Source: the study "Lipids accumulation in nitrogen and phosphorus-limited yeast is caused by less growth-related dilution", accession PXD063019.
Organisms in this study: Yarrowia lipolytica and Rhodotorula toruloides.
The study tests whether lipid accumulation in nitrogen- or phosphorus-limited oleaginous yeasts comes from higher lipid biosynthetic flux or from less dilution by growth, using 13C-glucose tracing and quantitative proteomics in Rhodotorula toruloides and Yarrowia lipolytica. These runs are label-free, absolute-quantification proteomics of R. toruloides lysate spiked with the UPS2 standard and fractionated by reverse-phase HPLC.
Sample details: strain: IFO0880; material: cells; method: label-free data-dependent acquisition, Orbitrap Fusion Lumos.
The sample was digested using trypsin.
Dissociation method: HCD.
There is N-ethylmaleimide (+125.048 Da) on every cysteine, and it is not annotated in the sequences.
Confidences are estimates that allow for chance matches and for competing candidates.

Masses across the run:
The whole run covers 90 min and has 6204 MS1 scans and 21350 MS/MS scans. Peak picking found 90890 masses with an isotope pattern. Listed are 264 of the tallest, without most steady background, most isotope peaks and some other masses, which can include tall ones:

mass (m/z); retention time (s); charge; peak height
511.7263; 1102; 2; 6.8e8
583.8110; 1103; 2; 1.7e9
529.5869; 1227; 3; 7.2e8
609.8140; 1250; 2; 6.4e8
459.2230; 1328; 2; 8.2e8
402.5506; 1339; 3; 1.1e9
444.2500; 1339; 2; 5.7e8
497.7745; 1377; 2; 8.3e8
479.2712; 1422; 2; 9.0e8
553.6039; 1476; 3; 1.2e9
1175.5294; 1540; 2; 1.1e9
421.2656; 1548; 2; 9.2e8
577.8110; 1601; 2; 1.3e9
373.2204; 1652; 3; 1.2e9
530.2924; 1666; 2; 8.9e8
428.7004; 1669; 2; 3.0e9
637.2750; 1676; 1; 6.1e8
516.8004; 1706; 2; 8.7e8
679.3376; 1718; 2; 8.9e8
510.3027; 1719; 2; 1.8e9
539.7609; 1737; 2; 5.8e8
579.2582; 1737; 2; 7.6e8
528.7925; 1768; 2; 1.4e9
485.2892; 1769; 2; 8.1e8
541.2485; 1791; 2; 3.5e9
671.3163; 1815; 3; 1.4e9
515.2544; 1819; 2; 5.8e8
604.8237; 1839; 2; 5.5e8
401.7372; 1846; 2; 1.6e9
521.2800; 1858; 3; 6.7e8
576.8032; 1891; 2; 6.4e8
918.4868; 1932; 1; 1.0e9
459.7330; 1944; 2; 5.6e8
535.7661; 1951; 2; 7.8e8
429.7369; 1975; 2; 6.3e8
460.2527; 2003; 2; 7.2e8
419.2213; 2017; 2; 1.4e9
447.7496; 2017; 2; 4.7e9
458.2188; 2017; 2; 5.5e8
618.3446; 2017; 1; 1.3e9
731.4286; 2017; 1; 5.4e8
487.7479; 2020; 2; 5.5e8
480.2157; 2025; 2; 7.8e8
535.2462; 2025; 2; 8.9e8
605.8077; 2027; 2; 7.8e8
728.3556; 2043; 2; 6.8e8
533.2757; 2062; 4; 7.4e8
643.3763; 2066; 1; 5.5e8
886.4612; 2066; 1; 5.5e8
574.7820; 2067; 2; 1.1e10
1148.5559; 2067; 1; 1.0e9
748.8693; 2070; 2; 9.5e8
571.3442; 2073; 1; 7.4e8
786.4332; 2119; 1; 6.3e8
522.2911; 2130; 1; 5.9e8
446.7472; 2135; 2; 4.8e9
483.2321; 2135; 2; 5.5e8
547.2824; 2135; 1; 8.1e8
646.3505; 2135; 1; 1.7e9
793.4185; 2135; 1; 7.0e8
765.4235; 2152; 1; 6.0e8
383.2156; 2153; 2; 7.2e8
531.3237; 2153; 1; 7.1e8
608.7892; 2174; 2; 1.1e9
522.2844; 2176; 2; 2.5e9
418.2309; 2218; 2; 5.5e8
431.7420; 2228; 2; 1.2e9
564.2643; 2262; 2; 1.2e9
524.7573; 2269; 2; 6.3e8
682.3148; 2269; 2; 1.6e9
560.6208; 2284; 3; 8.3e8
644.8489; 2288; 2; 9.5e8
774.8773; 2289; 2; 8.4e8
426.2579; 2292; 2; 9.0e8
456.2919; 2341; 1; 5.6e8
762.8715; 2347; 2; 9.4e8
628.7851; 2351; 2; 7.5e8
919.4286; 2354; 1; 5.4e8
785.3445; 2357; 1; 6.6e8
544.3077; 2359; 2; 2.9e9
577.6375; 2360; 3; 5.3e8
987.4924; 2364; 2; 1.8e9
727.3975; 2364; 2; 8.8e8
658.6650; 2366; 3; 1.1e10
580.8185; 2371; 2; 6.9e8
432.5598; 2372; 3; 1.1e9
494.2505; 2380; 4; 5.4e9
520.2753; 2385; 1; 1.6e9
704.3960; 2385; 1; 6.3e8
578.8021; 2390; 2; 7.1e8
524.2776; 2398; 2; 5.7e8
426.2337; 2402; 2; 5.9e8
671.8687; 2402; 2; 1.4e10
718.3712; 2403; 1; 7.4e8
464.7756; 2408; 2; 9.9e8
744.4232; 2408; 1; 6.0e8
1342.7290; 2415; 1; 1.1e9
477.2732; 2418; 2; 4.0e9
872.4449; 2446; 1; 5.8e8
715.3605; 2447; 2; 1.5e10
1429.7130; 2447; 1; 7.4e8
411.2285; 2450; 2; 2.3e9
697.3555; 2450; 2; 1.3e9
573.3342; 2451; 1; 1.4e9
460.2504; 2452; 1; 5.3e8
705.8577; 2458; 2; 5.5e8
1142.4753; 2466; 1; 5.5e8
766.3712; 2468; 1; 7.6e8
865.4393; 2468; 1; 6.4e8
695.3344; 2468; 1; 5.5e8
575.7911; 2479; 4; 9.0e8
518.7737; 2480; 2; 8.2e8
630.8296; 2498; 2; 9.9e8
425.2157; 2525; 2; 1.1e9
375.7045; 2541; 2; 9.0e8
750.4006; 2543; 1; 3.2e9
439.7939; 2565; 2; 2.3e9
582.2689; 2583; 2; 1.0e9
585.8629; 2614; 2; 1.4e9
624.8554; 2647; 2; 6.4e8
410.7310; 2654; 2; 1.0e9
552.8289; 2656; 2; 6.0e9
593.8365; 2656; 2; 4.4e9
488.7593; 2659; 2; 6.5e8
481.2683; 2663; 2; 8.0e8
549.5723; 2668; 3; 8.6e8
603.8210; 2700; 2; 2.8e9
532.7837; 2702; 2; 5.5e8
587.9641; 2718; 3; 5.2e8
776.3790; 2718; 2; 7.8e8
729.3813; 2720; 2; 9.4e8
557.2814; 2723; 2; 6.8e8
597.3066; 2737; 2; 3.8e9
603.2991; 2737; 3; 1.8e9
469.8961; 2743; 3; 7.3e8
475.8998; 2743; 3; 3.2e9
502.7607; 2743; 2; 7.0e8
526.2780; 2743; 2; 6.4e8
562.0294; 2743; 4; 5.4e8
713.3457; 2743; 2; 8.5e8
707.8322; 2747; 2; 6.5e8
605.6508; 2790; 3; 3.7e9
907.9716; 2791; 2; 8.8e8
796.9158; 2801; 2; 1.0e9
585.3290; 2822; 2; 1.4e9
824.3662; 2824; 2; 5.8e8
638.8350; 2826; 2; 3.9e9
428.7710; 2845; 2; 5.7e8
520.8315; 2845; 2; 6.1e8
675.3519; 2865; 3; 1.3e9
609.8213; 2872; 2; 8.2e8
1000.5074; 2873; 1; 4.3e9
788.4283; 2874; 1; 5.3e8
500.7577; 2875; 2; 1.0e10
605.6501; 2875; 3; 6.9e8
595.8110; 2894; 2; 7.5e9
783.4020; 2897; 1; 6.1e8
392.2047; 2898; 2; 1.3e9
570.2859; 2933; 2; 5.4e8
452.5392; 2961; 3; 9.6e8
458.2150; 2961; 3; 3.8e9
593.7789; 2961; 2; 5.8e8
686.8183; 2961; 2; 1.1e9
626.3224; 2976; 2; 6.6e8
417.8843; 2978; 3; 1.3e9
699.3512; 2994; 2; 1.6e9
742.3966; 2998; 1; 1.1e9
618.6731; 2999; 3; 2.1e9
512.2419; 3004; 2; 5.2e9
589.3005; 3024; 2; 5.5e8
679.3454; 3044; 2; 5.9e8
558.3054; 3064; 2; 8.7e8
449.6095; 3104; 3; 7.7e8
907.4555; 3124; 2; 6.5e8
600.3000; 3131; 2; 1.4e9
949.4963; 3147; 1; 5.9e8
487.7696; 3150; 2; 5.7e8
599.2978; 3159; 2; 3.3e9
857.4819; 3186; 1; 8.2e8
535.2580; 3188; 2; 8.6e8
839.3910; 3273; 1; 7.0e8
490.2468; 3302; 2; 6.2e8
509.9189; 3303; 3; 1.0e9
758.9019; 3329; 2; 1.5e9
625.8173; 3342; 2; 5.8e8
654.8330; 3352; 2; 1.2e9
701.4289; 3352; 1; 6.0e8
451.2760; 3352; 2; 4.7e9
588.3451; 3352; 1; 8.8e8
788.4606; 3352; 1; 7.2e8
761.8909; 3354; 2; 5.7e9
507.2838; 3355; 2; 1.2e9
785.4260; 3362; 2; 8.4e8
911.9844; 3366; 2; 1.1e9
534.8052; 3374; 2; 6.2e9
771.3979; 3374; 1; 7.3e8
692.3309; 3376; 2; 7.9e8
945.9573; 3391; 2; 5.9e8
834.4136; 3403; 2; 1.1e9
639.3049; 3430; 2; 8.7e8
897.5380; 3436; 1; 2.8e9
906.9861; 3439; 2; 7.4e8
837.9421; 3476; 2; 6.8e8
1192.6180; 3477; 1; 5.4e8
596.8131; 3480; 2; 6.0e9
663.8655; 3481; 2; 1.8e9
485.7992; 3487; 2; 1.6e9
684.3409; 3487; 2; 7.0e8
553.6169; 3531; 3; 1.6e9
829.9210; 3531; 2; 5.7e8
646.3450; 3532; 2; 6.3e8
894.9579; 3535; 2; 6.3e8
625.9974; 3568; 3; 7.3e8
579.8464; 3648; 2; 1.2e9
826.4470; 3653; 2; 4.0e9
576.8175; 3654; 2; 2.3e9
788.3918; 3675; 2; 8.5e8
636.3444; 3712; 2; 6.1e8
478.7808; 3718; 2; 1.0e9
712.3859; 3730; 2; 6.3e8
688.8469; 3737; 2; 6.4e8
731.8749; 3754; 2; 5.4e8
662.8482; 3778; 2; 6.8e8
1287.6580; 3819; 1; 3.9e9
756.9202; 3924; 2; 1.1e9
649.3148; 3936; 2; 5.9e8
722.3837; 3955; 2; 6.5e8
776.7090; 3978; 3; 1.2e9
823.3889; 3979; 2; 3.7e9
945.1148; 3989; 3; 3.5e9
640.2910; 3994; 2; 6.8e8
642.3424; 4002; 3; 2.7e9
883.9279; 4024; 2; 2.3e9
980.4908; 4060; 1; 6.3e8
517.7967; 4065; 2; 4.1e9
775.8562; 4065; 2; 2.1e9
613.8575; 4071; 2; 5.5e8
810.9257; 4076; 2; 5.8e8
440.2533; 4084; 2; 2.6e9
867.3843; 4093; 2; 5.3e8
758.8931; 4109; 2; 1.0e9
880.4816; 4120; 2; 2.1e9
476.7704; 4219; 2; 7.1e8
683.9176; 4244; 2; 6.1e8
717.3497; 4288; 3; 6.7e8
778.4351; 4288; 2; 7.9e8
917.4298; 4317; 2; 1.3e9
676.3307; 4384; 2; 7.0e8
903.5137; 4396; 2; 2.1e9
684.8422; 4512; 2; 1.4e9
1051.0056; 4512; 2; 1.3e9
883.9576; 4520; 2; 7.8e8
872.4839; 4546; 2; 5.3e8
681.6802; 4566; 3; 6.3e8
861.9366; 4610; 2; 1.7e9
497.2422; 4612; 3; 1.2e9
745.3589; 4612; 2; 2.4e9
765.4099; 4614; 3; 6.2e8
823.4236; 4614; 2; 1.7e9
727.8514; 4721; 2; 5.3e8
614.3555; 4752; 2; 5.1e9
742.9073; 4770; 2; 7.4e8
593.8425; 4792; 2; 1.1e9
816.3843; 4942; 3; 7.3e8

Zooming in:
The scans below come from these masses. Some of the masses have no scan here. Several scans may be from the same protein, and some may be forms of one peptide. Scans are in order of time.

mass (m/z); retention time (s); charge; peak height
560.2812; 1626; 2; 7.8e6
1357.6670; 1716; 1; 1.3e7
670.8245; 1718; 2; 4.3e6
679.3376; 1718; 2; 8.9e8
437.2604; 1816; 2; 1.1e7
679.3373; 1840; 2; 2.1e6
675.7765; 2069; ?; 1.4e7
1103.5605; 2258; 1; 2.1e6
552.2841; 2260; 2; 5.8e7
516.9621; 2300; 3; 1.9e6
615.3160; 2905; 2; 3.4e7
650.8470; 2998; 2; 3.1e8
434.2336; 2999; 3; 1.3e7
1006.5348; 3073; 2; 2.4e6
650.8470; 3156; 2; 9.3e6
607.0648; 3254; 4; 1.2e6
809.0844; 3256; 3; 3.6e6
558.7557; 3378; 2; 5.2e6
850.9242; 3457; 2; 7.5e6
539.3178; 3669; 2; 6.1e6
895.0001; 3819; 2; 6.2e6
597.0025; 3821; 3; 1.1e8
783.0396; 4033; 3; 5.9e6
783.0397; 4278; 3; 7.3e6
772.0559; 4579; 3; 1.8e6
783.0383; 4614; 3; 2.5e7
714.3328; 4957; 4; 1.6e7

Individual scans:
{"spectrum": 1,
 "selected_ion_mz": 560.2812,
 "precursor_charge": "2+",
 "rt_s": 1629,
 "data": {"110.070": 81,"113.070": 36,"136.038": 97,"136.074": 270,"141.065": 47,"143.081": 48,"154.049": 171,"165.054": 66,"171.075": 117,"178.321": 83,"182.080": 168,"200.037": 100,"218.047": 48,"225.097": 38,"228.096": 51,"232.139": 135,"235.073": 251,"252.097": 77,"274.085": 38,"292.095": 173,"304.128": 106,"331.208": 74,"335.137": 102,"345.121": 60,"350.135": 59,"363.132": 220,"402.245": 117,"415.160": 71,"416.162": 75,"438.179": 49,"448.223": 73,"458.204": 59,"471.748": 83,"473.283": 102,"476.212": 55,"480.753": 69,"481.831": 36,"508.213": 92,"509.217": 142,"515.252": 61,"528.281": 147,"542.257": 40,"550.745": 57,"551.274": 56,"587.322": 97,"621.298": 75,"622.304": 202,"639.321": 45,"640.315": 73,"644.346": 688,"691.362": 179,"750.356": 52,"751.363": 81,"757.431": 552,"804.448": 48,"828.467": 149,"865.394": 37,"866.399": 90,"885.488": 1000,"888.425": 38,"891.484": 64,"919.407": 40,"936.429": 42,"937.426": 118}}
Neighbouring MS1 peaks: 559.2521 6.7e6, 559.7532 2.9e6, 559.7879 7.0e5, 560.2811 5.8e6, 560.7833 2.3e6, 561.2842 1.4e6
Fragment matches:
- 232.139: y2 +GR
- 331.208: y3 +V
- 402.245: y4 +A
- 473.283: y5 +A
- 587.322: y6 +N
- 644.346: y7 +G
- 757.431: y8 +L
- 828.467: y9 +A
- 885.488: y10 +G
- 235.073: b2 +SM[+15.9949]
- 292.095: b3 +G
- 363.132: b4 +A
- 476.212: b5 +L
- 888.425: b10
- 171.075: b2-CH4SO
- 228.096: b3-CH4SO
- 274.085: b3-H2O
- 345.121: b4-H2O
- 458.204: b5-H2O
- 335.137: a4
- 448.223: a5
- 528.281: prec-CH4SO++
- 551.274: prec-H2O++
- 143.081: int AA
Suggested sequence: SM[+15.9949]GALGNAAVGR (confident, 99%)

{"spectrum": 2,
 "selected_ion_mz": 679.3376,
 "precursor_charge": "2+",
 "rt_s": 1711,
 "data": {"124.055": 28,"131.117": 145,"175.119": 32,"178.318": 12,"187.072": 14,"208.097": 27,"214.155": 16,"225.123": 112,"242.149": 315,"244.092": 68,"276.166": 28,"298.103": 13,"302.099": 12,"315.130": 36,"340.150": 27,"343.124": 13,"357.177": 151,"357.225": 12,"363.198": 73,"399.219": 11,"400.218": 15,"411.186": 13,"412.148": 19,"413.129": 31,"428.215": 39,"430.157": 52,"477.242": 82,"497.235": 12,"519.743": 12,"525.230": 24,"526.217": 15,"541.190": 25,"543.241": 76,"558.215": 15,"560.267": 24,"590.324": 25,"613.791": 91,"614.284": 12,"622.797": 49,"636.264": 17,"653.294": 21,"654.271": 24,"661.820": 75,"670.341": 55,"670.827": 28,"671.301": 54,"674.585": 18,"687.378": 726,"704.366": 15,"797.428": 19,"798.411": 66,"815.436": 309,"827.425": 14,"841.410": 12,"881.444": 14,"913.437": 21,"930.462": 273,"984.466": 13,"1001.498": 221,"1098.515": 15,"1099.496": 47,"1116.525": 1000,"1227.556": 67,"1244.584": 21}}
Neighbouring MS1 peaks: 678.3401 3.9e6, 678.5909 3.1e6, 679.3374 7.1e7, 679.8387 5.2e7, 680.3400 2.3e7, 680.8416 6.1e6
Fragment matches:
- 175.119: y1 +R
- 276.166: y2 +T
- 363.198: y3 +S
- 477.242: y4 +N
- 590.324: y5 +L
- 687.378: y6 +P
- 815.436: y7 +Q
- 930.462: y8 +D
- 1001.498: y9 +A
- 1116.525: y10 +D
- 1244.584: y11 +Q
- 622.797: y11++
- 242.149: b2 +LQ
- 357.177: b3 +D
- 428.215: b4 +A
- 543.241: b5 +D
- 671.301: b6 +Q
- 797.428: y7-H2O
- 798.411: y7-NH3
- 399.219: y7-H2O++
- 913.437: y8-NH3
- 984.466: y9-NH3
- 1098.515: y10-H2O
- 1099.496: y10-NH3
- 1227.556: y11-NH3
- 613.791: y11-H2O++
- 614.284: y11-NH3++
- 225.123: b2-NH3
- 340.150: b3-NH3
- 411.186: b4-NH3
- 525.230: b5-H2O
- 526.217: b5-NH3
- 653.294: b6-H2O
- 654.271: b6-NH3
- 214.155: a2
- 400.218: a4
- 670.827: prec-NH3++
- 187.072: int DA
- 244.092: int QD
- 302.099: int DAD
- 315.130: int QDA
- 430.157: int QDAD
Suggested sequence: LQDADQPLNSTR (confident, 99%)

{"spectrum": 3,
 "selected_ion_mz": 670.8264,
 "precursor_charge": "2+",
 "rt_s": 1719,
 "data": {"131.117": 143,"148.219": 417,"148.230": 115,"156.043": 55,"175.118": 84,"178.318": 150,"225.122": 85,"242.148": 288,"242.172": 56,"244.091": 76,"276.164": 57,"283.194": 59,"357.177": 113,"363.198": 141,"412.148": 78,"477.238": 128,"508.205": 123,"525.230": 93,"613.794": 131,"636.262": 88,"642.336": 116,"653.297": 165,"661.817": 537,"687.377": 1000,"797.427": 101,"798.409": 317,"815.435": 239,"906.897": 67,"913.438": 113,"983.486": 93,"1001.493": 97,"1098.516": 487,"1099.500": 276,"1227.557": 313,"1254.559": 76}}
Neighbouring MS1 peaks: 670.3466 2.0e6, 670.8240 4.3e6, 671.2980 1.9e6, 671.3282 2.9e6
Fragment matches:
- 175.118: y1 +R
- 276.164: y2 +T
- 363.198: y3 +S
- 477.238: y4 +N
- 687.377: y6 +PL
- 798.409: y7 +Q[-17.0265]
- 913.438: y8 +D
- 1099.500: y10 +DA
- 1227.557: y11 +Q
- 242.148: b2 +LQ
- 357.177: b3 +D
- 225.122: b2-NH3
- 525.230: b5-H2O
- 636.262: b6-H2O
- 661.817: prec-H2O++
- 244.091: int QD
Suggested sequence: LQDADQ[-17.0265]PLNSTR (unlikely, 30%); else other (likely, 70%)

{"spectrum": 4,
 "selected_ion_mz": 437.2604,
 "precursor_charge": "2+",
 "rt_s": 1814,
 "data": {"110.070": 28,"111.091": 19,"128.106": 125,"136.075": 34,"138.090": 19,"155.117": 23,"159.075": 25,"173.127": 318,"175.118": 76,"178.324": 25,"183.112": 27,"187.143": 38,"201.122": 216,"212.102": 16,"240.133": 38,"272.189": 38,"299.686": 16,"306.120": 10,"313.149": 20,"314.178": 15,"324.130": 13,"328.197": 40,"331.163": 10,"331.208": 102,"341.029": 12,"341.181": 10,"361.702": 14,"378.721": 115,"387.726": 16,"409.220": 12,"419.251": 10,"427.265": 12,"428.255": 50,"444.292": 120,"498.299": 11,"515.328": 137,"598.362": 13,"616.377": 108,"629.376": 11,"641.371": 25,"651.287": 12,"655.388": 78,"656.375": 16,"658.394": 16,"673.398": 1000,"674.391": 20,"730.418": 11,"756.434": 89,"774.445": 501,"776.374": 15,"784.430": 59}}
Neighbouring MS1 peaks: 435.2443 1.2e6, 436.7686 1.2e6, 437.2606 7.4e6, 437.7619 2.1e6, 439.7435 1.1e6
Fragment matches:
- 175.118: y1 +R
- 331.208: y3 +GV
- 444.292: y4 +L
- 515.328: y5 +A
- 616.377: y6 +T
- 673.398: y7 +G
- 774.445: y8 +T
- 387.726: y8++
- 201.122: b2 +VT
- 314.178: y3-NH3
- 427.265: y4-NH3
- 498.299: y5-NH3
- 598.362: y6-H2O
- 299.686: y6-H2O++
- 655.388: y7-H2O
- 656.375: y7-NH3
- 328.197: y7-H2O++
- 756.434: y8-H2O
- 378.721: y8-H2O++
- 183.112: b2-H2O
- 240.133: b3-H2O
- 341.181: b4-H2O
- 173.127: a2
- 428.255: prec-H2O++
- 159.075: int TG
- 331.163: int TGTA
Suggested sequence: VTGTALGVR (confident, 99%)

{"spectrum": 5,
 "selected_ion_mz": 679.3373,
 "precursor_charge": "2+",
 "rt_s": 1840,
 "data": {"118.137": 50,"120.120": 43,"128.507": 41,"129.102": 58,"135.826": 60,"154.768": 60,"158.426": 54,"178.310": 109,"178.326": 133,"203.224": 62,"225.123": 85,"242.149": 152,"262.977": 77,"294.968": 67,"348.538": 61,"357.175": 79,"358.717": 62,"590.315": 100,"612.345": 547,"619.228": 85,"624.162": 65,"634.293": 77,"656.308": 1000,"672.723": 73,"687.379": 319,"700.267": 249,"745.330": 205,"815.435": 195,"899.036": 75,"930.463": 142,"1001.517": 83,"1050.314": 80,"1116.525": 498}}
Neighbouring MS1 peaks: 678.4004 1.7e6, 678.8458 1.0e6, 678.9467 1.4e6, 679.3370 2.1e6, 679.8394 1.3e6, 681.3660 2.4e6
The same precursor as scan 2, but 2 min later. The peaks in common include that scan's b2, b3, y6, y7, y8 and y10.
Fragment matches:
- 687.379: y6
- 815.435: y7 +Q
- 930.463: y8 +D
- 1116.525: y10 +DA
- 242.149: b2 +LQ
- 357.175: b3 +D
- 225.123: b2-NH3
Suggested sequence: LQDADQPLNSTR (confident, 99%)

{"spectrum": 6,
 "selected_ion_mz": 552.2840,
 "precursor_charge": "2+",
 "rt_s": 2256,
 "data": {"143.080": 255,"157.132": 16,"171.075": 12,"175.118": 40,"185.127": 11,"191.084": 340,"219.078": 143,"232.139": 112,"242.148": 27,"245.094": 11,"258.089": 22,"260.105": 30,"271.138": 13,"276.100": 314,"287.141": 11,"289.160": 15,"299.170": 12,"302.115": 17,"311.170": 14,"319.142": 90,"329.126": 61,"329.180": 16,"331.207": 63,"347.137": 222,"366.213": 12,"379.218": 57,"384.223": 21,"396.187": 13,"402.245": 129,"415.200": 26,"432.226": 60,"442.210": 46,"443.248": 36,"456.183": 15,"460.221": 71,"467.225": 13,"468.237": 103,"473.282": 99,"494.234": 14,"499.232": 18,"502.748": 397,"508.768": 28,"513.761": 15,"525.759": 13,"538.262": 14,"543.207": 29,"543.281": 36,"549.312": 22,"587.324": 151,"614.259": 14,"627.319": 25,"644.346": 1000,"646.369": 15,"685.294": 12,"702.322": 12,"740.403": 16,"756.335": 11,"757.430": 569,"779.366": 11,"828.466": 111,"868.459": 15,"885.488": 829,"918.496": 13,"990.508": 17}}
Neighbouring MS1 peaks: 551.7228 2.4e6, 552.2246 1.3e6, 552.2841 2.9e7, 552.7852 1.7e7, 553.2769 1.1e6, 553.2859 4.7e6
Against scan 1, the neutral mass is about 15.99 Da lighter. The peaks in common include that scan's y3, y4, y5, y6, y7, y8, y9 and y10. Shifted by that mass: that scan's b2 to 219.078, b3 to 276.100, b4 to 347.137, b5 to 460.221.
Fragment matches:
- 175.118: y1 +R
- 232.139: y2 +G
- 331.207: y3 +V
- 402.245: y4 +A
- 473.282: y5 +A
- 587.324: y6 +N
- 644.346: y7 +G
- 757.430: y8 +L
- 379.218: y8++
- 828.466: y9 +A
- 885.488: y10 +G
- 443.248: y10++
- 508.768: y11++ +M
- 219.078: b2 +SM
- 276.100: b3 +G
- 347.137: b4 +A
- 460.221: b5 +L
- 702.322: b8 +GNA
- 627.319: y7-NH3
- 740.403: y8-NH3
- 868.459: y10-NH3
- 258.089: b3-H2O
- 329.126: b4-H2O
- 442.210: b5-H2O
- 499.232: b6-H2O
- 614.259: b7-NH3
- 685.294: b8-NH3
- 756.335: b9-NH3
- 191.084: a2
- 319.142: a4
- 432.226: a5
- 543.281: prec-H2O++
- 143.080: int AA
- 157.132: int AL-CO
- 185.127: int AL
- 242.148: int GAL
- 260.105: int MGA
- 299.170: int GALG
Suggested sequence: SMGALGNAAVGR (confident, 99%)

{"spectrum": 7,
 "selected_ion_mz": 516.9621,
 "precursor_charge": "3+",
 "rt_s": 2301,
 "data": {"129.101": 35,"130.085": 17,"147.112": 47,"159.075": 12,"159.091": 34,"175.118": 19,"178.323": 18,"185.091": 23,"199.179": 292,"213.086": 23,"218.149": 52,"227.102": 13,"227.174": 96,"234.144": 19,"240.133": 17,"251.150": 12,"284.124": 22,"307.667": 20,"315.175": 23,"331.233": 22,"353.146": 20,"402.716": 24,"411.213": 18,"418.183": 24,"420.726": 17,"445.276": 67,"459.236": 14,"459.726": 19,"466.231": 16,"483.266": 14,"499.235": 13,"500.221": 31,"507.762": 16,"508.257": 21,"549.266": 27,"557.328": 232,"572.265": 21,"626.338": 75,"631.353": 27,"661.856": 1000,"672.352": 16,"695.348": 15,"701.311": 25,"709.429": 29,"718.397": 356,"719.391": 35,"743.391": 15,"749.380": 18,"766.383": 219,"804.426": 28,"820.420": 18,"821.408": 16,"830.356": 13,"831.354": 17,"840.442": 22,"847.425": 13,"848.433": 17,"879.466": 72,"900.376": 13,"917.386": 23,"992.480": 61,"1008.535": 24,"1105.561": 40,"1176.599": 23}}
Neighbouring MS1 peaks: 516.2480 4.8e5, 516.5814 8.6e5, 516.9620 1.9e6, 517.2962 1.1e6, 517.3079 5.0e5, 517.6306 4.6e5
Fragment matches:
- 147.112: y1 +K
- 218.149: y2 +A
- 331.233: y3 +I
- 557.328: y5 +PE
- 672.352: y6 +D
- 743.391: y7 +A
- 840.442: y8 +P
- 420.726: y8++
- 1008.535: y10 +PA
- 626.338: y12++ +SR
- 661.856: y13++ +A
- 718.397: y14++ +L
- 227.174: b2 +LL
- 709.429: b7
- 129.101: y1-H2O
- 130.085: y1-NH3
- 199.179: a2
- 159.075: int AS
- 185.091: int DP-CO
- 213.086: int DP
- 227.102: int PE
- 240.133: int APA
- 284.124: int PAD
- 315.175: int ASR
- 549.266: int PAPADP
Suggested sequence: LLASRPAPADPEIAK (confident, 99%)
Likely interfering peptide: KGEQEEESWGGLAK, 3+, precursor 516.58. Ions: y5 445.276, b5 572.265, y6 631.353, b6 701.311, y8 847.425, b8 917.386

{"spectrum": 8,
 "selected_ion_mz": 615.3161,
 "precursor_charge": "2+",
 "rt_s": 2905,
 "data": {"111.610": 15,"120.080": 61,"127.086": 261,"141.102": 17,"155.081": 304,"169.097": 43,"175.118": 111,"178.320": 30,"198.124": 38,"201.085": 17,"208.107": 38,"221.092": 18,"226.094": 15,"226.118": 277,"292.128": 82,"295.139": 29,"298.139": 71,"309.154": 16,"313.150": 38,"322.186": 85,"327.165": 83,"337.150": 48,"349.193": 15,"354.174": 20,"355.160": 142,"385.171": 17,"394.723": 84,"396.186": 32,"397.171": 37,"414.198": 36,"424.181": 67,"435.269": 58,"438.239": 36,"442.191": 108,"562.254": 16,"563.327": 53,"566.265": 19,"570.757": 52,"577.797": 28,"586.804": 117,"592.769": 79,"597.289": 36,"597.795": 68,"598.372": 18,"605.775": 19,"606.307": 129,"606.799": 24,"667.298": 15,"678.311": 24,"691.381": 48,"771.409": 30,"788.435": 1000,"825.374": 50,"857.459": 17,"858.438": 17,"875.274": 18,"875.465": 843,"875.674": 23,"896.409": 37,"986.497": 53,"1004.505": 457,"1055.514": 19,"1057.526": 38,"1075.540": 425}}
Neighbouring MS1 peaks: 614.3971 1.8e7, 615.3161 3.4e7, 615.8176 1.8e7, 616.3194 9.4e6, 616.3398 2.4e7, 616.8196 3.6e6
Fragment matches:
- 175.118: y1 +R
- 322.186: y2 +F
- 435.269: y3 +L
- 563.327: y4 +Q
- 691.381: y5 +Q
- 788.435: y6 +P
- 394.723: y6++
- 875.465: y7 +S
- 438.239: y7++
- 1004.505: y8 +E
- 1075.540: y9 +A
- 586.804: y10++ +P
- 155.081: b2 +GP
- 226.118: b3 +A
- 355.160: b4 +E
- 442.191: b5 +S
- 667.298: b7 +PQ
- 1055.514: b10 +QLF
- 771.409: y6-NH3
- 857.459: y7-H2O
- 858.438: y7-NH3
- 986.497: y8-H2O
- 1057.526: y9-H2O
- 577.797: y10-H2O++
- 208.107: b3-H2O
- 337.150: b4-H2O
- 424.181: b5-H2O
- 127.086: a2
- 198.124: a3
- 327.165: a4
- 414.198: a5
- 606.307: prec-H2O++
- 606.799: prec-NH3++
- 141.102: int PA-CO
- 169.097: int PA
- 201.085: int AE
- 295.139: int SPQ-H2O
- 298.139: int PAE
- 313.150: int SPQ
- 354.174: int PQQ
- 385.171: int PAES
- 120.080: imm. F
Suggested sequence: GPAESPQQLFR (confident, 99%)

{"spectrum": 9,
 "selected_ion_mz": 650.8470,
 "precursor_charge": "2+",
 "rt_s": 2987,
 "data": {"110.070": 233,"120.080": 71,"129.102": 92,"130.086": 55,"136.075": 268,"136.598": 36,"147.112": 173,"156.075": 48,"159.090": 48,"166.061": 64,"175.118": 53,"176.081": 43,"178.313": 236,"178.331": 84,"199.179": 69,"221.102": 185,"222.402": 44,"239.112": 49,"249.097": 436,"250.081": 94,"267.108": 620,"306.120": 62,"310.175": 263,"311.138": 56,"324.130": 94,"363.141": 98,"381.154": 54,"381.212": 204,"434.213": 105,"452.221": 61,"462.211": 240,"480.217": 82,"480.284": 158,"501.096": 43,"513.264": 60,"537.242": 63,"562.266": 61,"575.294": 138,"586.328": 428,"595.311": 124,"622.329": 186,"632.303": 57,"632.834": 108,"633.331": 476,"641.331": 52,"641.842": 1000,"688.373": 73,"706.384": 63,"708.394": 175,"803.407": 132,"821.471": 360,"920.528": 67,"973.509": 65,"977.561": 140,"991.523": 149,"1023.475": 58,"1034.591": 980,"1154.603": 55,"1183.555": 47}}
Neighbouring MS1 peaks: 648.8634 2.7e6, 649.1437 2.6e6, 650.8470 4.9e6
Fragment matches:
- 147.112: y1 +K
- 310.175: y2 +Y
- 381.212: y3 +A
- 480.284: y4 +V
- 595.311: y5 +D
- 708.394: y6 +I
- 821.471: y7 +L
- 920.528: y8 +V
- 977.561: y9 +G
- 1034.591: y10 +G
- 586.328: y11++ +H
- 267.108: b2 +EH
- 324.130: b3 +G
- 381.154: b4 +G
- 480.217: b5 +V
- 706.384: b7 +LI
- 991.523: b10 +DVA
- 1154.603: b11 +Y
- 129.102: y1-H2O
- 130.086: y1-NH3
- 249.097: b2-H2O
- 306.120: b3-H2O
- 363.141: b4-H2O
- 462.211: b5-H2O
- 575.294: b6-H2O
- 688.373: b7-H2O
- 803.407: b8-H2O
- 973.509: b10-H2O
- 239.112: a2
- 452.221: a5
- 641.842: prec-H2O++
- 110.070: imm. H
- 136.075: imm. Y
Suggested sequence: EHGGVLIDVAYK (confident, 99%)

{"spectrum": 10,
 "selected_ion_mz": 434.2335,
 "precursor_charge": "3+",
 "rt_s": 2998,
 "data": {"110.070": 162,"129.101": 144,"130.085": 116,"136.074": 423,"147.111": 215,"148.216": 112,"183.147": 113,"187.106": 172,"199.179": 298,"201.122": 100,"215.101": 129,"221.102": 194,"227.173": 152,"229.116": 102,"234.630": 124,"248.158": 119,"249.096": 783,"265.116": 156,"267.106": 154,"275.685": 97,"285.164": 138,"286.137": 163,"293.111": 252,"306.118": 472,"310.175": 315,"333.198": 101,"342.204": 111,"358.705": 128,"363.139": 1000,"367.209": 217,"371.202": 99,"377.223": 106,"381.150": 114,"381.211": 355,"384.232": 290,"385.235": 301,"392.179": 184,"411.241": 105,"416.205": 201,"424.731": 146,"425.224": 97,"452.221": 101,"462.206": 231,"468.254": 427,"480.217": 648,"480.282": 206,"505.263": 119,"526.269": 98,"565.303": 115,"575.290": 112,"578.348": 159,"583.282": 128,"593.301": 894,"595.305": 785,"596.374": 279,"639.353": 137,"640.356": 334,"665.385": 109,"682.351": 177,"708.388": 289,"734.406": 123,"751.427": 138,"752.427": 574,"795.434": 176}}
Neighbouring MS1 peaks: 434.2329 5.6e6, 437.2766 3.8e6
The same neutral mass as scan 9, in a different charge state and at about the same time. Recurring here: scan 9's b4, b5, y1, y2, y3, y4, y5 and y6.
Fragment matches:
- 147.111: y1 +K
- 310.175: y2 +Y
- 381.211: y3 +A
- 480.282: y4 +V
- 595.305: y5 +D
- 708.388: y6 +I
- 411.241: y7++ +L
- 267.106: b2 +EH
- 381.150: b4 +GG
- 480.217: b5 +V
- 593.301: b6 +L
- 129.101: y1-H2O
- 130.085: y1-NH3
- 249.096: b2-H2O
- 306.118: b3-H2O
- 363.139: b4-H2O
- 462.206: b5-H2O
- 575.290: b6-H2O
- 452.221: a5
- 565.303: a6
- 187.106: int DV-CO
- 199.179: int LI-CO
- 201.122: int ID-CO
- 215.101: int DV
- 227.173: int LI
- 229.116: int ID
- 286.137: int DVA
- 110.070: imm. H
- 136.074: imm. Y
Suggested sequence: EHGGVLIDVAYK (confident, 99%)

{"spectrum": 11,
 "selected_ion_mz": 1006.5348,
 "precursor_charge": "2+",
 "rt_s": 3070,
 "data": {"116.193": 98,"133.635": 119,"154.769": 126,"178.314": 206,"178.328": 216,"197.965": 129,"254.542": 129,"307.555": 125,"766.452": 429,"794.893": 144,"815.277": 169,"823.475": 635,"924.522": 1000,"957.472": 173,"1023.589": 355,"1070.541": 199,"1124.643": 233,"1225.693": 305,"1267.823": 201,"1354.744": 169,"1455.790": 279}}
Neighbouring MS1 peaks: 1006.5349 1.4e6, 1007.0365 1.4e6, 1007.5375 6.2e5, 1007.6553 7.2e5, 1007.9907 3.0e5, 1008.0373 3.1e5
Fragment matches:
- 766.452: y7
- 823.475: y8 +G
- 924.522: y9 +T
- 1023.589: y10 +V
- 1124.643: y11 +T
- 1225.693: y12 +T
- 1354.744: y13 +E
- 1455.790: y14 +T
- 1070.541: b10-H2O
Suggested sequence: VVQTETETTVTGPPVGQLR (probable, 90%)

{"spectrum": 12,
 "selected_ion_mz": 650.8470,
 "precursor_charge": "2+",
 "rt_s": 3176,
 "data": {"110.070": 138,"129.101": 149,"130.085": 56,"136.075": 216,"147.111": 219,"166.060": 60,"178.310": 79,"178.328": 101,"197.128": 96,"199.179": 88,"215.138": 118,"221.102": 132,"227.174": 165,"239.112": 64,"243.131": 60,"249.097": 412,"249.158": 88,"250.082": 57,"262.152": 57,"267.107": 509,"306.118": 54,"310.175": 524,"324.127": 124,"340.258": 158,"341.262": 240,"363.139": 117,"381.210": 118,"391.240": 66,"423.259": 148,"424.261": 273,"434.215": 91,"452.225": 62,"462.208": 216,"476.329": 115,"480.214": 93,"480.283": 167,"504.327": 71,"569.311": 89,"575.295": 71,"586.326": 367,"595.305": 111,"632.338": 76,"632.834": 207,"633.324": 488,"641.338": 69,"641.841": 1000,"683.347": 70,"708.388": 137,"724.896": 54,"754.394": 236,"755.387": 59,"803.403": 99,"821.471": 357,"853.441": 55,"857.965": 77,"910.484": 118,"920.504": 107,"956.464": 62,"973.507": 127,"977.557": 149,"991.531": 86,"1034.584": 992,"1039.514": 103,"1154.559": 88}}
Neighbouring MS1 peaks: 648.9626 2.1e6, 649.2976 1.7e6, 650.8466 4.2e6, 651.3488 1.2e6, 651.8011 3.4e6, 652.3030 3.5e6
The same precursor as scan 9, but 3 min later. Recurring here: that scan's y3, y4, y5, y6, y7, y9, y10 and y11++.
Fragment matches:
- 147.111: y1 +K
- 310.175: y2 +Y
- 381.210: y3 +A
- 480.283: y4 +V
- 595.305: y5 +D
- 708.388: y6 +I
- 821.471: y7 +L
- 977.557: y9 +GV
- 1034.584: y10 +G
- 586.326: y11++ +H
- 267.107: b2 +EH
- 324.127: b3 +G
- 480.214: b5 +GV
- 991.531: b10
- 1154.559: b11 +Y
- 129.101: y1-H2O
- 130.085: y1-NH3
- 249.097: b2-H2O
- 306.118: b3-H2O
- 363.139: b4-H2O
- 462.208: b5-H2O
- 575.295: b6-H2O
- 803.403: b8-H2O
- 973.507: b10-H2O
- 239.112: a2
- 452.225: a5
- 641.841: prec-H2O++
- 199.179: int LI-CO
- 227.174: int LI
- 110.070: imm. H
- 136.075: imm. Y
Suggested sequence: EHGGVLIDVAYK (confident, 99%)

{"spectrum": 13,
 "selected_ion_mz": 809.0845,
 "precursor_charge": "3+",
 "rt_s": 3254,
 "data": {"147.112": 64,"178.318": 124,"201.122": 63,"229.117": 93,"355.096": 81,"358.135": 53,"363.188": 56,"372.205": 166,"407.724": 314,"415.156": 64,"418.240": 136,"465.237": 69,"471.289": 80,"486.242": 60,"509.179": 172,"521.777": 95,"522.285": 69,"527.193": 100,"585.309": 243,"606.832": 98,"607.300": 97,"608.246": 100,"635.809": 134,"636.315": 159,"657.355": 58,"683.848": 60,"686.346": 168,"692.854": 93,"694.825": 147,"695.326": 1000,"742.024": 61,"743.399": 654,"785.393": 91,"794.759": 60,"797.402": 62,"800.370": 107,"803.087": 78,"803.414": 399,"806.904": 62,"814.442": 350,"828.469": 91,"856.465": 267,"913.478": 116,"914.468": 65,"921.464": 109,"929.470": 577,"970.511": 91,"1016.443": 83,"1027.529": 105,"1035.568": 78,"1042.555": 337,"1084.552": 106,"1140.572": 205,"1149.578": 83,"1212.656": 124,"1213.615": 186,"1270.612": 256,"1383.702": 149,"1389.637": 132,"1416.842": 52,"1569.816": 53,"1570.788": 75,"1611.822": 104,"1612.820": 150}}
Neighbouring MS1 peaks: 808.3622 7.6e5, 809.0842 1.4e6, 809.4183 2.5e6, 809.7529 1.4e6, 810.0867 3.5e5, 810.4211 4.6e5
Fragment matches:
- 147.112: y1 +K
- 418.240: y3 +RD
- 743.399: y6 +PID
- 372.205: y6++
- 814.442: y7 +A
- 407.724: y7++
- 929.470: y8 +D
- 465.237: y8++
- 1042.555: y9 +L
- 521.777: y9++
- 1212.656: y11 +GL
- 606.832: y11++
- 785.393: y16++
- 486.242: b4
- 585.309: b5 +V
- 686.346: b6 +T
- 856.465: b8 +GI
- 913.478: b9 +G
- 970.511: b10 +G
- 1027.529: b11 +G
- 1084.552: b12 +G
- 607.300: b13++ +E
- 1270.612: b14 +G
- 635.809: b14++
- 1383.702: b15 +L
- 1611.822: b17 +LD
- 797.402: y7-NH3
- 363.188: b7-H2O++
- 683.848: b15-NH3++
- 828.469: a8
- 803.087: prec-H2O+++
- 803.414: prec-NH3+++
- 201.122: int TV
- 229.117: int LD
- 636.315: b14++ iso1
- 1612.820: b17 iso1
Suggested sequence: RNNTVTGIGGGGEGLLDAPIDRDK (confident, 99%)

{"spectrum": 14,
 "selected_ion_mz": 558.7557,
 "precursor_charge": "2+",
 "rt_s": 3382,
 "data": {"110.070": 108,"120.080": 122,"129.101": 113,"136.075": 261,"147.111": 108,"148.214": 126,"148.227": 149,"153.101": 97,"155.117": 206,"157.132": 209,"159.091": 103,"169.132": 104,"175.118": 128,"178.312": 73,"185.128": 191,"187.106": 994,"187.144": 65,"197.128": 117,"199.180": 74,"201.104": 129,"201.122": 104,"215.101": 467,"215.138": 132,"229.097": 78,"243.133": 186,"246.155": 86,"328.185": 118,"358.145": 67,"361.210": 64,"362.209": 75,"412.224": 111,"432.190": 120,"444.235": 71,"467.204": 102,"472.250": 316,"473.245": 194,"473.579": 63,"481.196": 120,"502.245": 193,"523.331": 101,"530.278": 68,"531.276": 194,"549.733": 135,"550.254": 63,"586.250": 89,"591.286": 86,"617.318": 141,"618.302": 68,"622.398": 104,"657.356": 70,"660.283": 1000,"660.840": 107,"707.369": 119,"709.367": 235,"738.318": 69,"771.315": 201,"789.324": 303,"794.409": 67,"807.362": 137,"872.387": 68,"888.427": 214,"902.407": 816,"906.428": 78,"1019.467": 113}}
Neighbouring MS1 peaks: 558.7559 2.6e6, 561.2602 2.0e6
Fragment matches:
- 147.111: y1 +K
- 432.190: y3 +GC
- 660.283: y5 +PM
- 789.324: y6 +E
- 902.407: y7 +L
- 215.101: b2 +DV
- 328.185: b3 +L
- 129.101: y1-H2O
- 358.145: y2-NH3
- 771.315: y6-H2O
- 187.106: a2
Suggested sequence: DVLEPMGCK (confident, 98%)

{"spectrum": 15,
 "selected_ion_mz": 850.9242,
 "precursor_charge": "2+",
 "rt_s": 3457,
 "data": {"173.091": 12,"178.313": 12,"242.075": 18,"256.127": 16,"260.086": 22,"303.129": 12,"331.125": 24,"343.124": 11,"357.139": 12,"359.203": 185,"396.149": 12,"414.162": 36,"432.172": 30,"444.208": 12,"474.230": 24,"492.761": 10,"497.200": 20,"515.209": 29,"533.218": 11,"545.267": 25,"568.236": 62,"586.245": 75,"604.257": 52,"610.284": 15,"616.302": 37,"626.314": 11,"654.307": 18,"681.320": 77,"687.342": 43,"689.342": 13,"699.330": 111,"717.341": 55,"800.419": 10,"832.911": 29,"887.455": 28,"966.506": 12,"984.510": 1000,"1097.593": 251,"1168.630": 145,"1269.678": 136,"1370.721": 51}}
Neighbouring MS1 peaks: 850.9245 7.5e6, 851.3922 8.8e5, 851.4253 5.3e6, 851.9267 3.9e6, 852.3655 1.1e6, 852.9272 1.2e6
Fragment matches:
- 359.203: y3 +PSR
- 474.230: y4 +D
- 545.267: y5 +A
- 616.302: y6 +A
- 687.342: y7 +A
- 800.419: y8 +L
- 887.455: y9 +S
- 984.510: y10 +P
- 492.761: y10++
- 1097.593: y11 +L
- 1168.630: y12 +A
- 1269.678: y13 +T
- 1370.721: y14 +T
- 260.086: b3 +GSD
- 331.125: b4 +A
- 432.172: b5 +T
- 533.218: b6 +T
- 604.257: b7 +A
- 717.341: b8 +L
- 966.506: y10-H2O
- 242.075: b3-H2O
- 414.162: b5-H2O
- 515.209: b6-H2O
- 586.245: b7-H2O
- 699.330: b8-H2O
- 303.129: a4
- 689.342: a8
- 173.091: int AT
Suggested sequence: GSDATTALPSLAAADPSR (confident, 99%)

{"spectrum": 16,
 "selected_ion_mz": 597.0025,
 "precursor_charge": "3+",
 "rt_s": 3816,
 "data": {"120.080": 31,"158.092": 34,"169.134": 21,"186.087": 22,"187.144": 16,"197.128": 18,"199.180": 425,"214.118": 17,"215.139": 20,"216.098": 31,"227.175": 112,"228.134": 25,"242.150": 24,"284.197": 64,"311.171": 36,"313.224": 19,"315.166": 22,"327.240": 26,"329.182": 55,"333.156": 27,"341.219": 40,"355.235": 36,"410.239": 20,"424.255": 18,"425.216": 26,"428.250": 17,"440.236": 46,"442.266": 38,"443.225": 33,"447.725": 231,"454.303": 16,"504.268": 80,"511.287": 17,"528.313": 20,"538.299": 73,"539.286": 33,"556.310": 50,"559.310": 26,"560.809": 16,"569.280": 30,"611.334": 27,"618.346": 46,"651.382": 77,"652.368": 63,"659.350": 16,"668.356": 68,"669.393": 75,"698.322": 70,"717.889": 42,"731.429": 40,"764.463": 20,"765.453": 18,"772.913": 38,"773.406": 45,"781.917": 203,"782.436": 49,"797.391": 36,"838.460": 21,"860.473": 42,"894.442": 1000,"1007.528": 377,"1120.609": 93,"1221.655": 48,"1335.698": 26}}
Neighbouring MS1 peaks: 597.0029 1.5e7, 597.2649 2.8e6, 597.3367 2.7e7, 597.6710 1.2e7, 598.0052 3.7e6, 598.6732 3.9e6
Fragment matches:
- 440.236: y4
- 569.280: y5 +E
- 698.322: y6 +E
- 797.391: y7 +V
- 894.442: y8 +P
- 447.725: y8++
- 1007.528: y9 +I
- 504.268: y9++
- 1120.609: y10 +I
- 560.809: y10++
- 1221.655: y11 +T
- 611.334: y11++
- 1335.698: y12 +N
- 668.356: y12++
- 717.889: y13++ +V
- 781.917: y15++ +GA
- 838.460: y16++ +I
- 559.310: y16+++
- 227.175: b2 +LI
- 284.197: b3 +G
- 355.235: b4 +A
- 454.303: b5 +V
- 669.393: b7 +NT
- 158.092: y1-NH3
- 659.350: y12-H2O++
- 772.913: y15-H2O++
- 773.406: y15-NH3++
- 651.382: b7-H2O
- 652.368: b7-NH3
- 764.463: b8-H2O
- 765.453: b8-NH3
- 199.180: a2
- 327.240: a4
- 169.134: int PV-CO
- 187.144: int TI-CO
- 197.128: int PV
- 214.118: int VN
- 215.139: int TI
- 216.098: int NT
- 228.134: int GAV
- 242.150: int IGA
- 311.171: int NTI-H2O
- 315.166: int VNT
- 329.182: int NTI
- 341.219: int IGAV
- 428.250: int VNTI
- 442.266: int NTII
Suggested sequence: LIGAVNTIIPVEEHGAR (confident, 99%)

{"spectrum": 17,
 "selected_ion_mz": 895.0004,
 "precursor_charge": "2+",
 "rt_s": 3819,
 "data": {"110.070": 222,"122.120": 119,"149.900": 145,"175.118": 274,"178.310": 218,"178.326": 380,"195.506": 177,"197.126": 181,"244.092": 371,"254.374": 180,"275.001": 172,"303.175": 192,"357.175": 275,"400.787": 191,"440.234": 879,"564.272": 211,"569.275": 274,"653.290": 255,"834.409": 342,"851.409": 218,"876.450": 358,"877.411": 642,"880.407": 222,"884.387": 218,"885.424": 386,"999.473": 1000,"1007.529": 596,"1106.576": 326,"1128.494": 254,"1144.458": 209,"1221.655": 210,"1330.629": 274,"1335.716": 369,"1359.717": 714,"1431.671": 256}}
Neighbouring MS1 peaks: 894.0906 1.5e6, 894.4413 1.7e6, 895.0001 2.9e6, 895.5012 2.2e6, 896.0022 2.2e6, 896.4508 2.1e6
The same neutral mass as scan 16, in a different charge state and at about the same time. Shared peaks include scan 16's y4, y5, y9 and y11.
Fragment matches:
- 175.118: y1 +R
- 303.175: y3 +GA
- 440.234: y4 +H
- 569.275: y5 +E
- 1007.529: y9
- 1221.655: y11 +TI
- 877.411: y8-NH3
- 110.070: imm. H
Suggested sequence: LIGAVNTIIPVEEHGAR (probable, 90%)

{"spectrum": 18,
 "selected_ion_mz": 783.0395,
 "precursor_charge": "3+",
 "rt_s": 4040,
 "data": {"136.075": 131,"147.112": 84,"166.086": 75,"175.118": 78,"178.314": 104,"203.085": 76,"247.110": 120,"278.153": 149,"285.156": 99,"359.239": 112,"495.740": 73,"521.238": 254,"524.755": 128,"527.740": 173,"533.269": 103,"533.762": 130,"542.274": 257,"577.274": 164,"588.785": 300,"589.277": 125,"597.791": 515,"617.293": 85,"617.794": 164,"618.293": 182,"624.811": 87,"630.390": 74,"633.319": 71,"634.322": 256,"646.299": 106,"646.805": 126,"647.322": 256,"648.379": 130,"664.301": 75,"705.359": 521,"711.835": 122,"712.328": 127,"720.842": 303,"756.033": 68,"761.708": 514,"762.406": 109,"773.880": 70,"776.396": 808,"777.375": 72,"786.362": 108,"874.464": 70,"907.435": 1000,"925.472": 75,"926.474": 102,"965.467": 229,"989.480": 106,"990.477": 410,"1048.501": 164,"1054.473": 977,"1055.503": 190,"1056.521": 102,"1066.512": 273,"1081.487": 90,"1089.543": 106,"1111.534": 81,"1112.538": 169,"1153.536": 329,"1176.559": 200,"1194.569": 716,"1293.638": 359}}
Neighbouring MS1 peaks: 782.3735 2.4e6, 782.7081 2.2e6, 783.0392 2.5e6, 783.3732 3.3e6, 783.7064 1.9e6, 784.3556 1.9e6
Fragment matches:
- 147.112: y1 +K
- 278.153: y2 +M
- 521.238: y4 +NE
- 634.322: y5 +L
- 705.359: y6 +A
- 776.396: y7 +A
- 907.435: y8 +M
- 1054.473: y9 +M[+15.9949]
- 527.740: y9++
- 1153.536: y10 +V
- 577.274: y10++
- 285.156: b3 +LGN
- 648.379: b6 +LLH
- 965.467: b9 +SDD
- 1066.512: b10 +T
- 533.762: b10++
- 1194.569: b11 +Q
- 597.791: b11++
- 1293.638: b12 +V
- 647.322: b12++
- 720.842: b13++ +M[+15.9949]
- 786.362: b14++ +M
- 617.293: y5-NH3
- 990.477: y9-CH4SO
- 495.740: y9-CH4SO++
- 1089.543: y10-CH4SO
- 1048.501: b10-H2O
- 524.755: b10-H2O++
- 1176.559: b11-H2O
- 588.785: b11-H2O++
- 589.277: b11-NH3++
- 711.835: b13-H2O++
- 712.328: b13-NH3++
- 761.708: prec-CH4SO+++
- 203.085: int MA
- 247.110: int VM[+15.9949]
Suggested sequence: LGNLLHSDDTQVM[+15.9949]MAALNEMK (confident, 99%)
Likely interfering peptide: YRVETLYEGPM[+15.9949]DDESAIAIR, 3+, precursor 782.04. Ions: y1 175.118, y3 359.239, y6 630.390, y8 874.464, b7 925.472, b9 1111.534

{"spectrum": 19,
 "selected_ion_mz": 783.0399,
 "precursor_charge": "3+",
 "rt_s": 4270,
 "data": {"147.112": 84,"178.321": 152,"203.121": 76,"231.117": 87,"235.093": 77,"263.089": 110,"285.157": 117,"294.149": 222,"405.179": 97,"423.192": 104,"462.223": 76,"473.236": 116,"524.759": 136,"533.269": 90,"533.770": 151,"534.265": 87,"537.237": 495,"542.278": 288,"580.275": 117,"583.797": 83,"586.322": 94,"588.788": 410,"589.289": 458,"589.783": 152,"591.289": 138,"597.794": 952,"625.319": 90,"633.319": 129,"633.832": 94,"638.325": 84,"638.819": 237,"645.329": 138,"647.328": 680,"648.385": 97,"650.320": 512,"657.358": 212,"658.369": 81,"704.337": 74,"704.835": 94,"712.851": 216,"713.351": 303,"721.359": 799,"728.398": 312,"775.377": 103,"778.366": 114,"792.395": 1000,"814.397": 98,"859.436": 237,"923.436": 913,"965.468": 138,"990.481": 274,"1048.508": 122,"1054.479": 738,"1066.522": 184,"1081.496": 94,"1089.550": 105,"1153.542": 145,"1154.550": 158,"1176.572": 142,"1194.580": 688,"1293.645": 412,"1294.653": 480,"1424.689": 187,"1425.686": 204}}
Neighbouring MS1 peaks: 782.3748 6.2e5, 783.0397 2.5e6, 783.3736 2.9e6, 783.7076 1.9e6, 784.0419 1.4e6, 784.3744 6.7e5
The same precursor as scan 18, but 4 min later. A modification may sit on another residue here, which would move the fragments between the two sites. Recurring here: that scan's b10++, b11, b11++, b12, b12++, y1, y9 and y10.
Fragment matches:
- 147.112: y1 +K
- 294.149: y2 +M[+15.9949]
- 423.192: y3 +E
- 537.237: y4 +N
- 650.320: y5 +L
- 721.359: y6 +A
- 792.395: y7 +A
- 923.436: y8 +M
- 462.223: y8++
- 1054.479: y9 +M
- 1153.542: y10 +V
- 285.157: b3 +LGN
- 648.385: b6 +LLH
- 965.468: b9 +SDD
- 1066.522: b10 +T
- 533.770: b10++
- 1194.580: b11 +Q
- 597.794: b11++
- 1293.645: b12 +V
- 647.328: b12++
- 1424.689: b13 +M
- 712.851: b13++
- 778.366: b14++ +M
- 405.179: y3-H2O
- 473.236: y4-CH4SO
- 586.322: y5-CH4SO
- 657.358: y6-CH4SO
- 704.337: y6-NH3
- 728.398: y7-CH4SO
- 859.436: y8-CH4SO
- 990.481: y9-CH4SO
- 1089.550: y10-CH4SO
- 1048.508: b10-H2O
- 524.759: b10-H2O++
- 1176.572: b11-H2O
- 588.788: b11-H2O++
- 638.325: b12-H2O++
- 638.819: b12-NH3++
- 203.121: int VM-CO
- 231.117: int VM
- 235.093: int MM-CO
- 263.089: int MM
- 589.289: b11-H2O++ iso1
- 713.351: b13++ iso1
- 1154.550: y10 iso1
- 1294.653: b12 iso1
- 1425.686: b13 iso1
Suggested sequence: LGNLLHSDDTQVMMAALNEM[+15.9949]K (confident, 99%)

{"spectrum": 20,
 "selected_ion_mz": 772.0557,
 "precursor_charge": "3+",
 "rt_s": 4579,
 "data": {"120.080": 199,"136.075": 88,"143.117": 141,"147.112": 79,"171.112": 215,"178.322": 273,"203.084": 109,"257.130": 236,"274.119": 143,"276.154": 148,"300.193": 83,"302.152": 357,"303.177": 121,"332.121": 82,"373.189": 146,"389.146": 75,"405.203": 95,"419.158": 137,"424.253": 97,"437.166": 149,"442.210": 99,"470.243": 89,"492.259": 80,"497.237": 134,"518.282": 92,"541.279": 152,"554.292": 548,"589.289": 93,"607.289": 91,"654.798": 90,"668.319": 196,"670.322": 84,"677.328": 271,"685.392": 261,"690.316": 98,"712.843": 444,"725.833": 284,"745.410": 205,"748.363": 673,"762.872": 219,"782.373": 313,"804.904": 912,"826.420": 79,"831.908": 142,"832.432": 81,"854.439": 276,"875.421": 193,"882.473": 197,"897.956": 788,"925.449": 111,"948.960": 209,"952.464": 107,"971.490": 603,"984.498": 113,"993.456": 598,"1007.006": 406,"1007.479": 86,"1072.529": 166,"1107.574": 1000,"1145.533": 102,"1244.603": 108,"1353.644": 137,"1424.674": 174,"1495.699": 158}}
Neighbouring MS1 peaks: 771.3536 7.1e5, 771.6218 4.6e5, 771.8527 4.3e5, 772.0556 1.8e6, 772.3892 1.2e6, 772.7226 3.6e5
Fragment matches:
- 147.112: y1 +K
- 276.154: y2 +E
- 405.203: y3 +E
- 518.282: y4 +L
- 745.410: y7 +GAV
- 882.473: y8 +H
- 1107.574: y11 +PGA
- 554.292: y11++
- 668.319: y12++ +C
- 171.112: b2 +VA
- 143.117: a2
- 300.193: int SVL
- 120.080: imm. F
Suggested sequence: VAM[+15.9949]AFSVLAACPGAHGAVLEEK with an M+2 precursor (probable, 85%); else other (unlikely, 15%)

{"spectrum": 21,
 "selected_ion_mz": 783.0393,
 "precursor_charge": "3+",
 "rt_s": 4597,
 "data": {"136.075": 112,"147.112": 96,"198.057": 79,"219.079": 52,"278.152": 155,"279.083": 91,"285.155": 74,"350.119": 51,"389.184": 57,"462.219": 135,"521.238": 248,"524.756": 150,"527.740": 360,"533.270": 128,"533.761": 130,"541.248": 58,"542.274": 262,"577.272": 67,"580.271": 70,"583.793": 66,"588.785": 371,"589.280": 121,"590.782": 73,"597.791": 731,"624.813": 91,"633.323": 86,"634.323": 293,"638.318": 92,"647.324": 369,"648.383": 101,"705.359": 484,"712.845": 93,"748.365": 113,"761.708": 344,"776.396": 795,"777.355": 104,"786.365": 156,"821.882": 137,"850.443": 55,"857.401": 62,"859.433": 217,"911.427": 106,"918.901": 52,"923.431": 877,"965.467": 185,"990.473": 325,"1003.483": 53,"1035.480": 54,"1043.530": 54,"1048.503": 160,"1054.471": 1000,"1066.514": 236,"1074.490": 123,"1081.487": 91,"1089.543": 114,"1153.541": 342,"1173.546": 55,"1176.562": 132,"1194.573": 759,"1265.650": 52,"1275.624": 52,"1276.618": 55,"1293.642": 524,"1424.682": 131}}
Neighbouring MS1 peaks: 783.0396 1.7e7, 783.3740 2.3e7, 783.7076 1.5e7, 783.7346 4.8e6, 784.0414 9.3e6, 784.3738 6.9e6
The same precursor as scan 18, but 9 min later. A modification may sit on another residue here, which would move the fragments between the two sites. The peaks in common include scan 18's y4, y5, y6, y7, y9, y9++, y10 and y10++.
Fragment matches:
- 147.112: y1 +K
- 278.152: y2 +M
- 521.238: y4 +NE
- 634.323: y5 +L
- 705.359: y6 +A
- 776.396: y7 +A
- 923.431: y8 +M[+15.9949]
- 462.219: y8++
- 1054.471: y9 +M
- 527.740: y9++
- 1153.541: y10 +V
- 577.272: y10++
- 918.901: y16++
- 285.155: b3 +LGN
- 648.383: b6 +LLH
- 850.443: b8 +SD
- 965.467: b9 +D
- 1066.514: b10 +T
- 533.761: b10++
- 1194.573: b11 +Q
- 597.791: b11++
- 1293.642: b12 +V
- 647.324: b12++
- 1424.682: b13 +M
- 712.845: b13++
- 786.365: b14++ +M[+15.9949]
- 821.882: b15++ +A
- 857.401: b16++ +A
- 1035.480: b19++ +LNE
- 389.184: y3-H2O
- 859.433: y8-CH4SO
- 990.473: y9-CH4SO
- 1089.543: y10-CH4SO
- 1048.503: b10-H2O
- 524.756: b10-H2O++
- 1176.562: b11-H2O
- 588.785: b11-H2O++
- 589.280: b11-NH3++
- 1275.624: b12-H2O
- 1276.618: b12-NH3
- 638.318: b12-H2O++
- 1265.650: a12
- 761.708: prec-CH4SO+++
- 219.079: int M[+15.9949]A
- 279.083: int MM[+15.9949]
- 350.119: int MM[+15.9949]A
Suggested sequence: LGNLLHSDDTQVMM[+15.9949]AALNEMK (confident, 99%)

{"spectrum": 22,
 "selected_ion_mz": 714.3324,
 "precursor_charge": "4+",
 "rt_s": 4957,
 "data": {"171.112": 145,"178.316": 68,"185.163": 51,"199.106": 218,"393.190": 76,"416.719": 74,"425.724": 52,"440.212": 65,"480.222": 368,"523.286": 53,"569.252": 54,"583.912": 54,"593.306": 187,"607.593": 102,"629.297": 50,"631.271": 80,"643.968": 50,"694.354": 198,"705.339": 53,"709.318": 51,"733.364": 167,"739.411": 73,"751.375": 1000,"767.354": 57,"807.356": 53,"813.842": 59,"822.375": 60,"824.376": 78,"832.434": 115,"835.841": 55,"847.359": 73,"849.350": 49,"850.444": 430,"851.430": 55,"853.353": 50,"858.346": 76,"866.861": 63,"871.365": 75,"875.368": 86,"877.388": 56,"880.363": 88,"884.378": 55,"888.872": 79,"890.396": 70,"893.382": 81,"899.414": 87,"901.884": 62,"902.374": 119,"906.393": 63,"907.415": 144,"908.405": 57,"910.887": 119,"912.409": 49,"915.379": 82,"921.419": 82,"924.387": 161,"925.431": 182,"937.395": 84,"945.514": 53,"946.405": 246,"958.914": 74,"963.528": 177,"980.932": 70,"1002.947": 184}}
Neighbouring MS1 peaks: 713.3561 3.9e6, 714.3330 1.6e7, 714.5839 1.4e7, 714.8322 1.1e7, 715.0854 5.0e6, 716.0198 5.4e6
Fragment matches: no ion series assigned
Suggested sequence: no confident match

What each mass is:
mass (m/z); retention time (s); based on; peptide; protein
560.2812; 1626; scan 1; SM[+15.9949]GALGNAAVGR; Pentafunctional AROM polypeptide (A0A0K3CEP5)
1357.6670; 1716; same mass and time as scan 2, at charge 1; LQDADQPLNSTR; Pentafunctional AROM polypeptide (A0A0K3CEP5)
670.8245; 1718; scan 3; LQDADQ[-17.0265]PLNSTR (only a guess); Pentafunctional AROM polypeptide (A0A0K3CEP5), if the peptide is right
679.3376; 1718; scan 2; LQDADQPLNSTR; Pentafunctional AROM polypeptide (A0A0K3CEP5)
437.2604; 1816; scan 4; VTGTALGVR; SEC7 domain-containing protein (A0A2T0A663)
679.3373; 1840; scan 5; LQDADQPLNSTR; Pentafunctional AROM polypeptide (A0A0K3CEP5)
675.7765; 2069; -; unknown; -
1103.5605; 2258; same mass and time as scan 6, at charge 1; SMGALGNAAVGR; Pentafunctional AROM polypeptide (A0A0K3CEP5)
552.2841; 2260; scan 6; SMGALGNAAVGR; Pentafunctional AROM polypeptide (A0A0K3CEP5)
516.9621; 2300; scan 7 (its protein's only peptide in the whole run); LLASRPAPADPEIAK; RHTO0S17e00826g1_1 (A0A061BMJ5) (rests on one peptide)
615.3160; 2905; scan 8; GPAESPQQLFR; SEC7 domain-containing protein (A0A2T0A663)
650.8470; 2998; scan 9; EHGGVLIDVAYK; Pentafunctional AROM polypeptide (A0A0K3CEP5)
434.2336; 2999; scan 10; EHGGVLIDVAYK; Pentafunctional AROM polypeptide (A0A0K3CEP5)
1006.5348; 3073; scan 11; VVQTETETTVTGPPVGQLR; Pentafunctional AROM polypeptide (A0A0K3CEP5)
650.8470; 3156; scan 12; EHGGVLIDVAYK; Pentafunctional AROM polypeptide (A0A0K3CEP5)
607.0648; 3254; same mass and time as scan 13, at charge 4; RNNTVTGIGGGGEGLLDAPIDRDK; SEC7 domain-containing protein (A0A2T0A663)
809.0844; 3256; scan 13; RNNTVTGIGGGGEGLLDAPIDRDK; SEC7 domain-containing protein (A0A2T0A663)
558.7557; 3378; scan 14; DVLEPMGCK; Pentafunctional AROM polypeptide (A0A0K3CEP5)
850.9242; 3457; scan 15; GSDATTALPSLAAADPSR; SEC7 domain-containing protein (A0A2T0A663)
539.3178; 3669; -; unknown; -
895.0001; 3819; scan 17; LIGAVNTIIPVEEHGAR; Pentafunctional AROM polypeptide (A0A0K3CEP5)
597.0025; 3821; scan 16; LIGAVNTIIPVEEHGAR; Pentafunctional AROM polypeptide (A0A0K3CEP5)
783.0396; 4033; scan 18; LGNLLHSDDTQVM[+15.9949]MAALNEMK; Pentafunctional AROM polypeptide (A0A0K3CEP5)
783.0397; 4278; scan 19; LGNLLHSDDTQVMMAALNEM[+15.9949]K; Pentafunctional AROM polypeptide (A0A0K3CEP5)
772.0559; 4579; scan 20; VAM[+15.9949]AFSVLAACPGAHGAVLEEK with an M+2 precursor; Pentafunctional AROM polypeptide (A0A0K3CEP5)
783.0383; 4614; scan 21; LGNLLHSDDTQVMM[+15.9949]AALNEMK; Pentafunctional AROM polypeptide (A0A0K3CEP5)
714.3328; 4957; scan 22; unknown; -

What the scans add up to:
- Scans 1, 2, 5, 6, 9, 10, 11, 12, 14, 16, 17, 18, 19, 20 and 21: 8 peptides of Pentafunctional AROM polypeptide (FGENESH: predicted gene_5.443, A0A0K3CEP5). These scans cover residues 313-324, 443-463, 697-724, 757-768, 828-849, 1423-1439 and 1566-1577 of its 1635 residues. Scan 3 may belong here too.
- Scans 4, 8, 13 and 15: 4 peptides of SEC7 domain-containing protein (AAT19DRAFT_16261, A0A2T0A663). These scans cover residues 84-107, 354-371, 496-506 and 1051-1059 of its 1353 residues.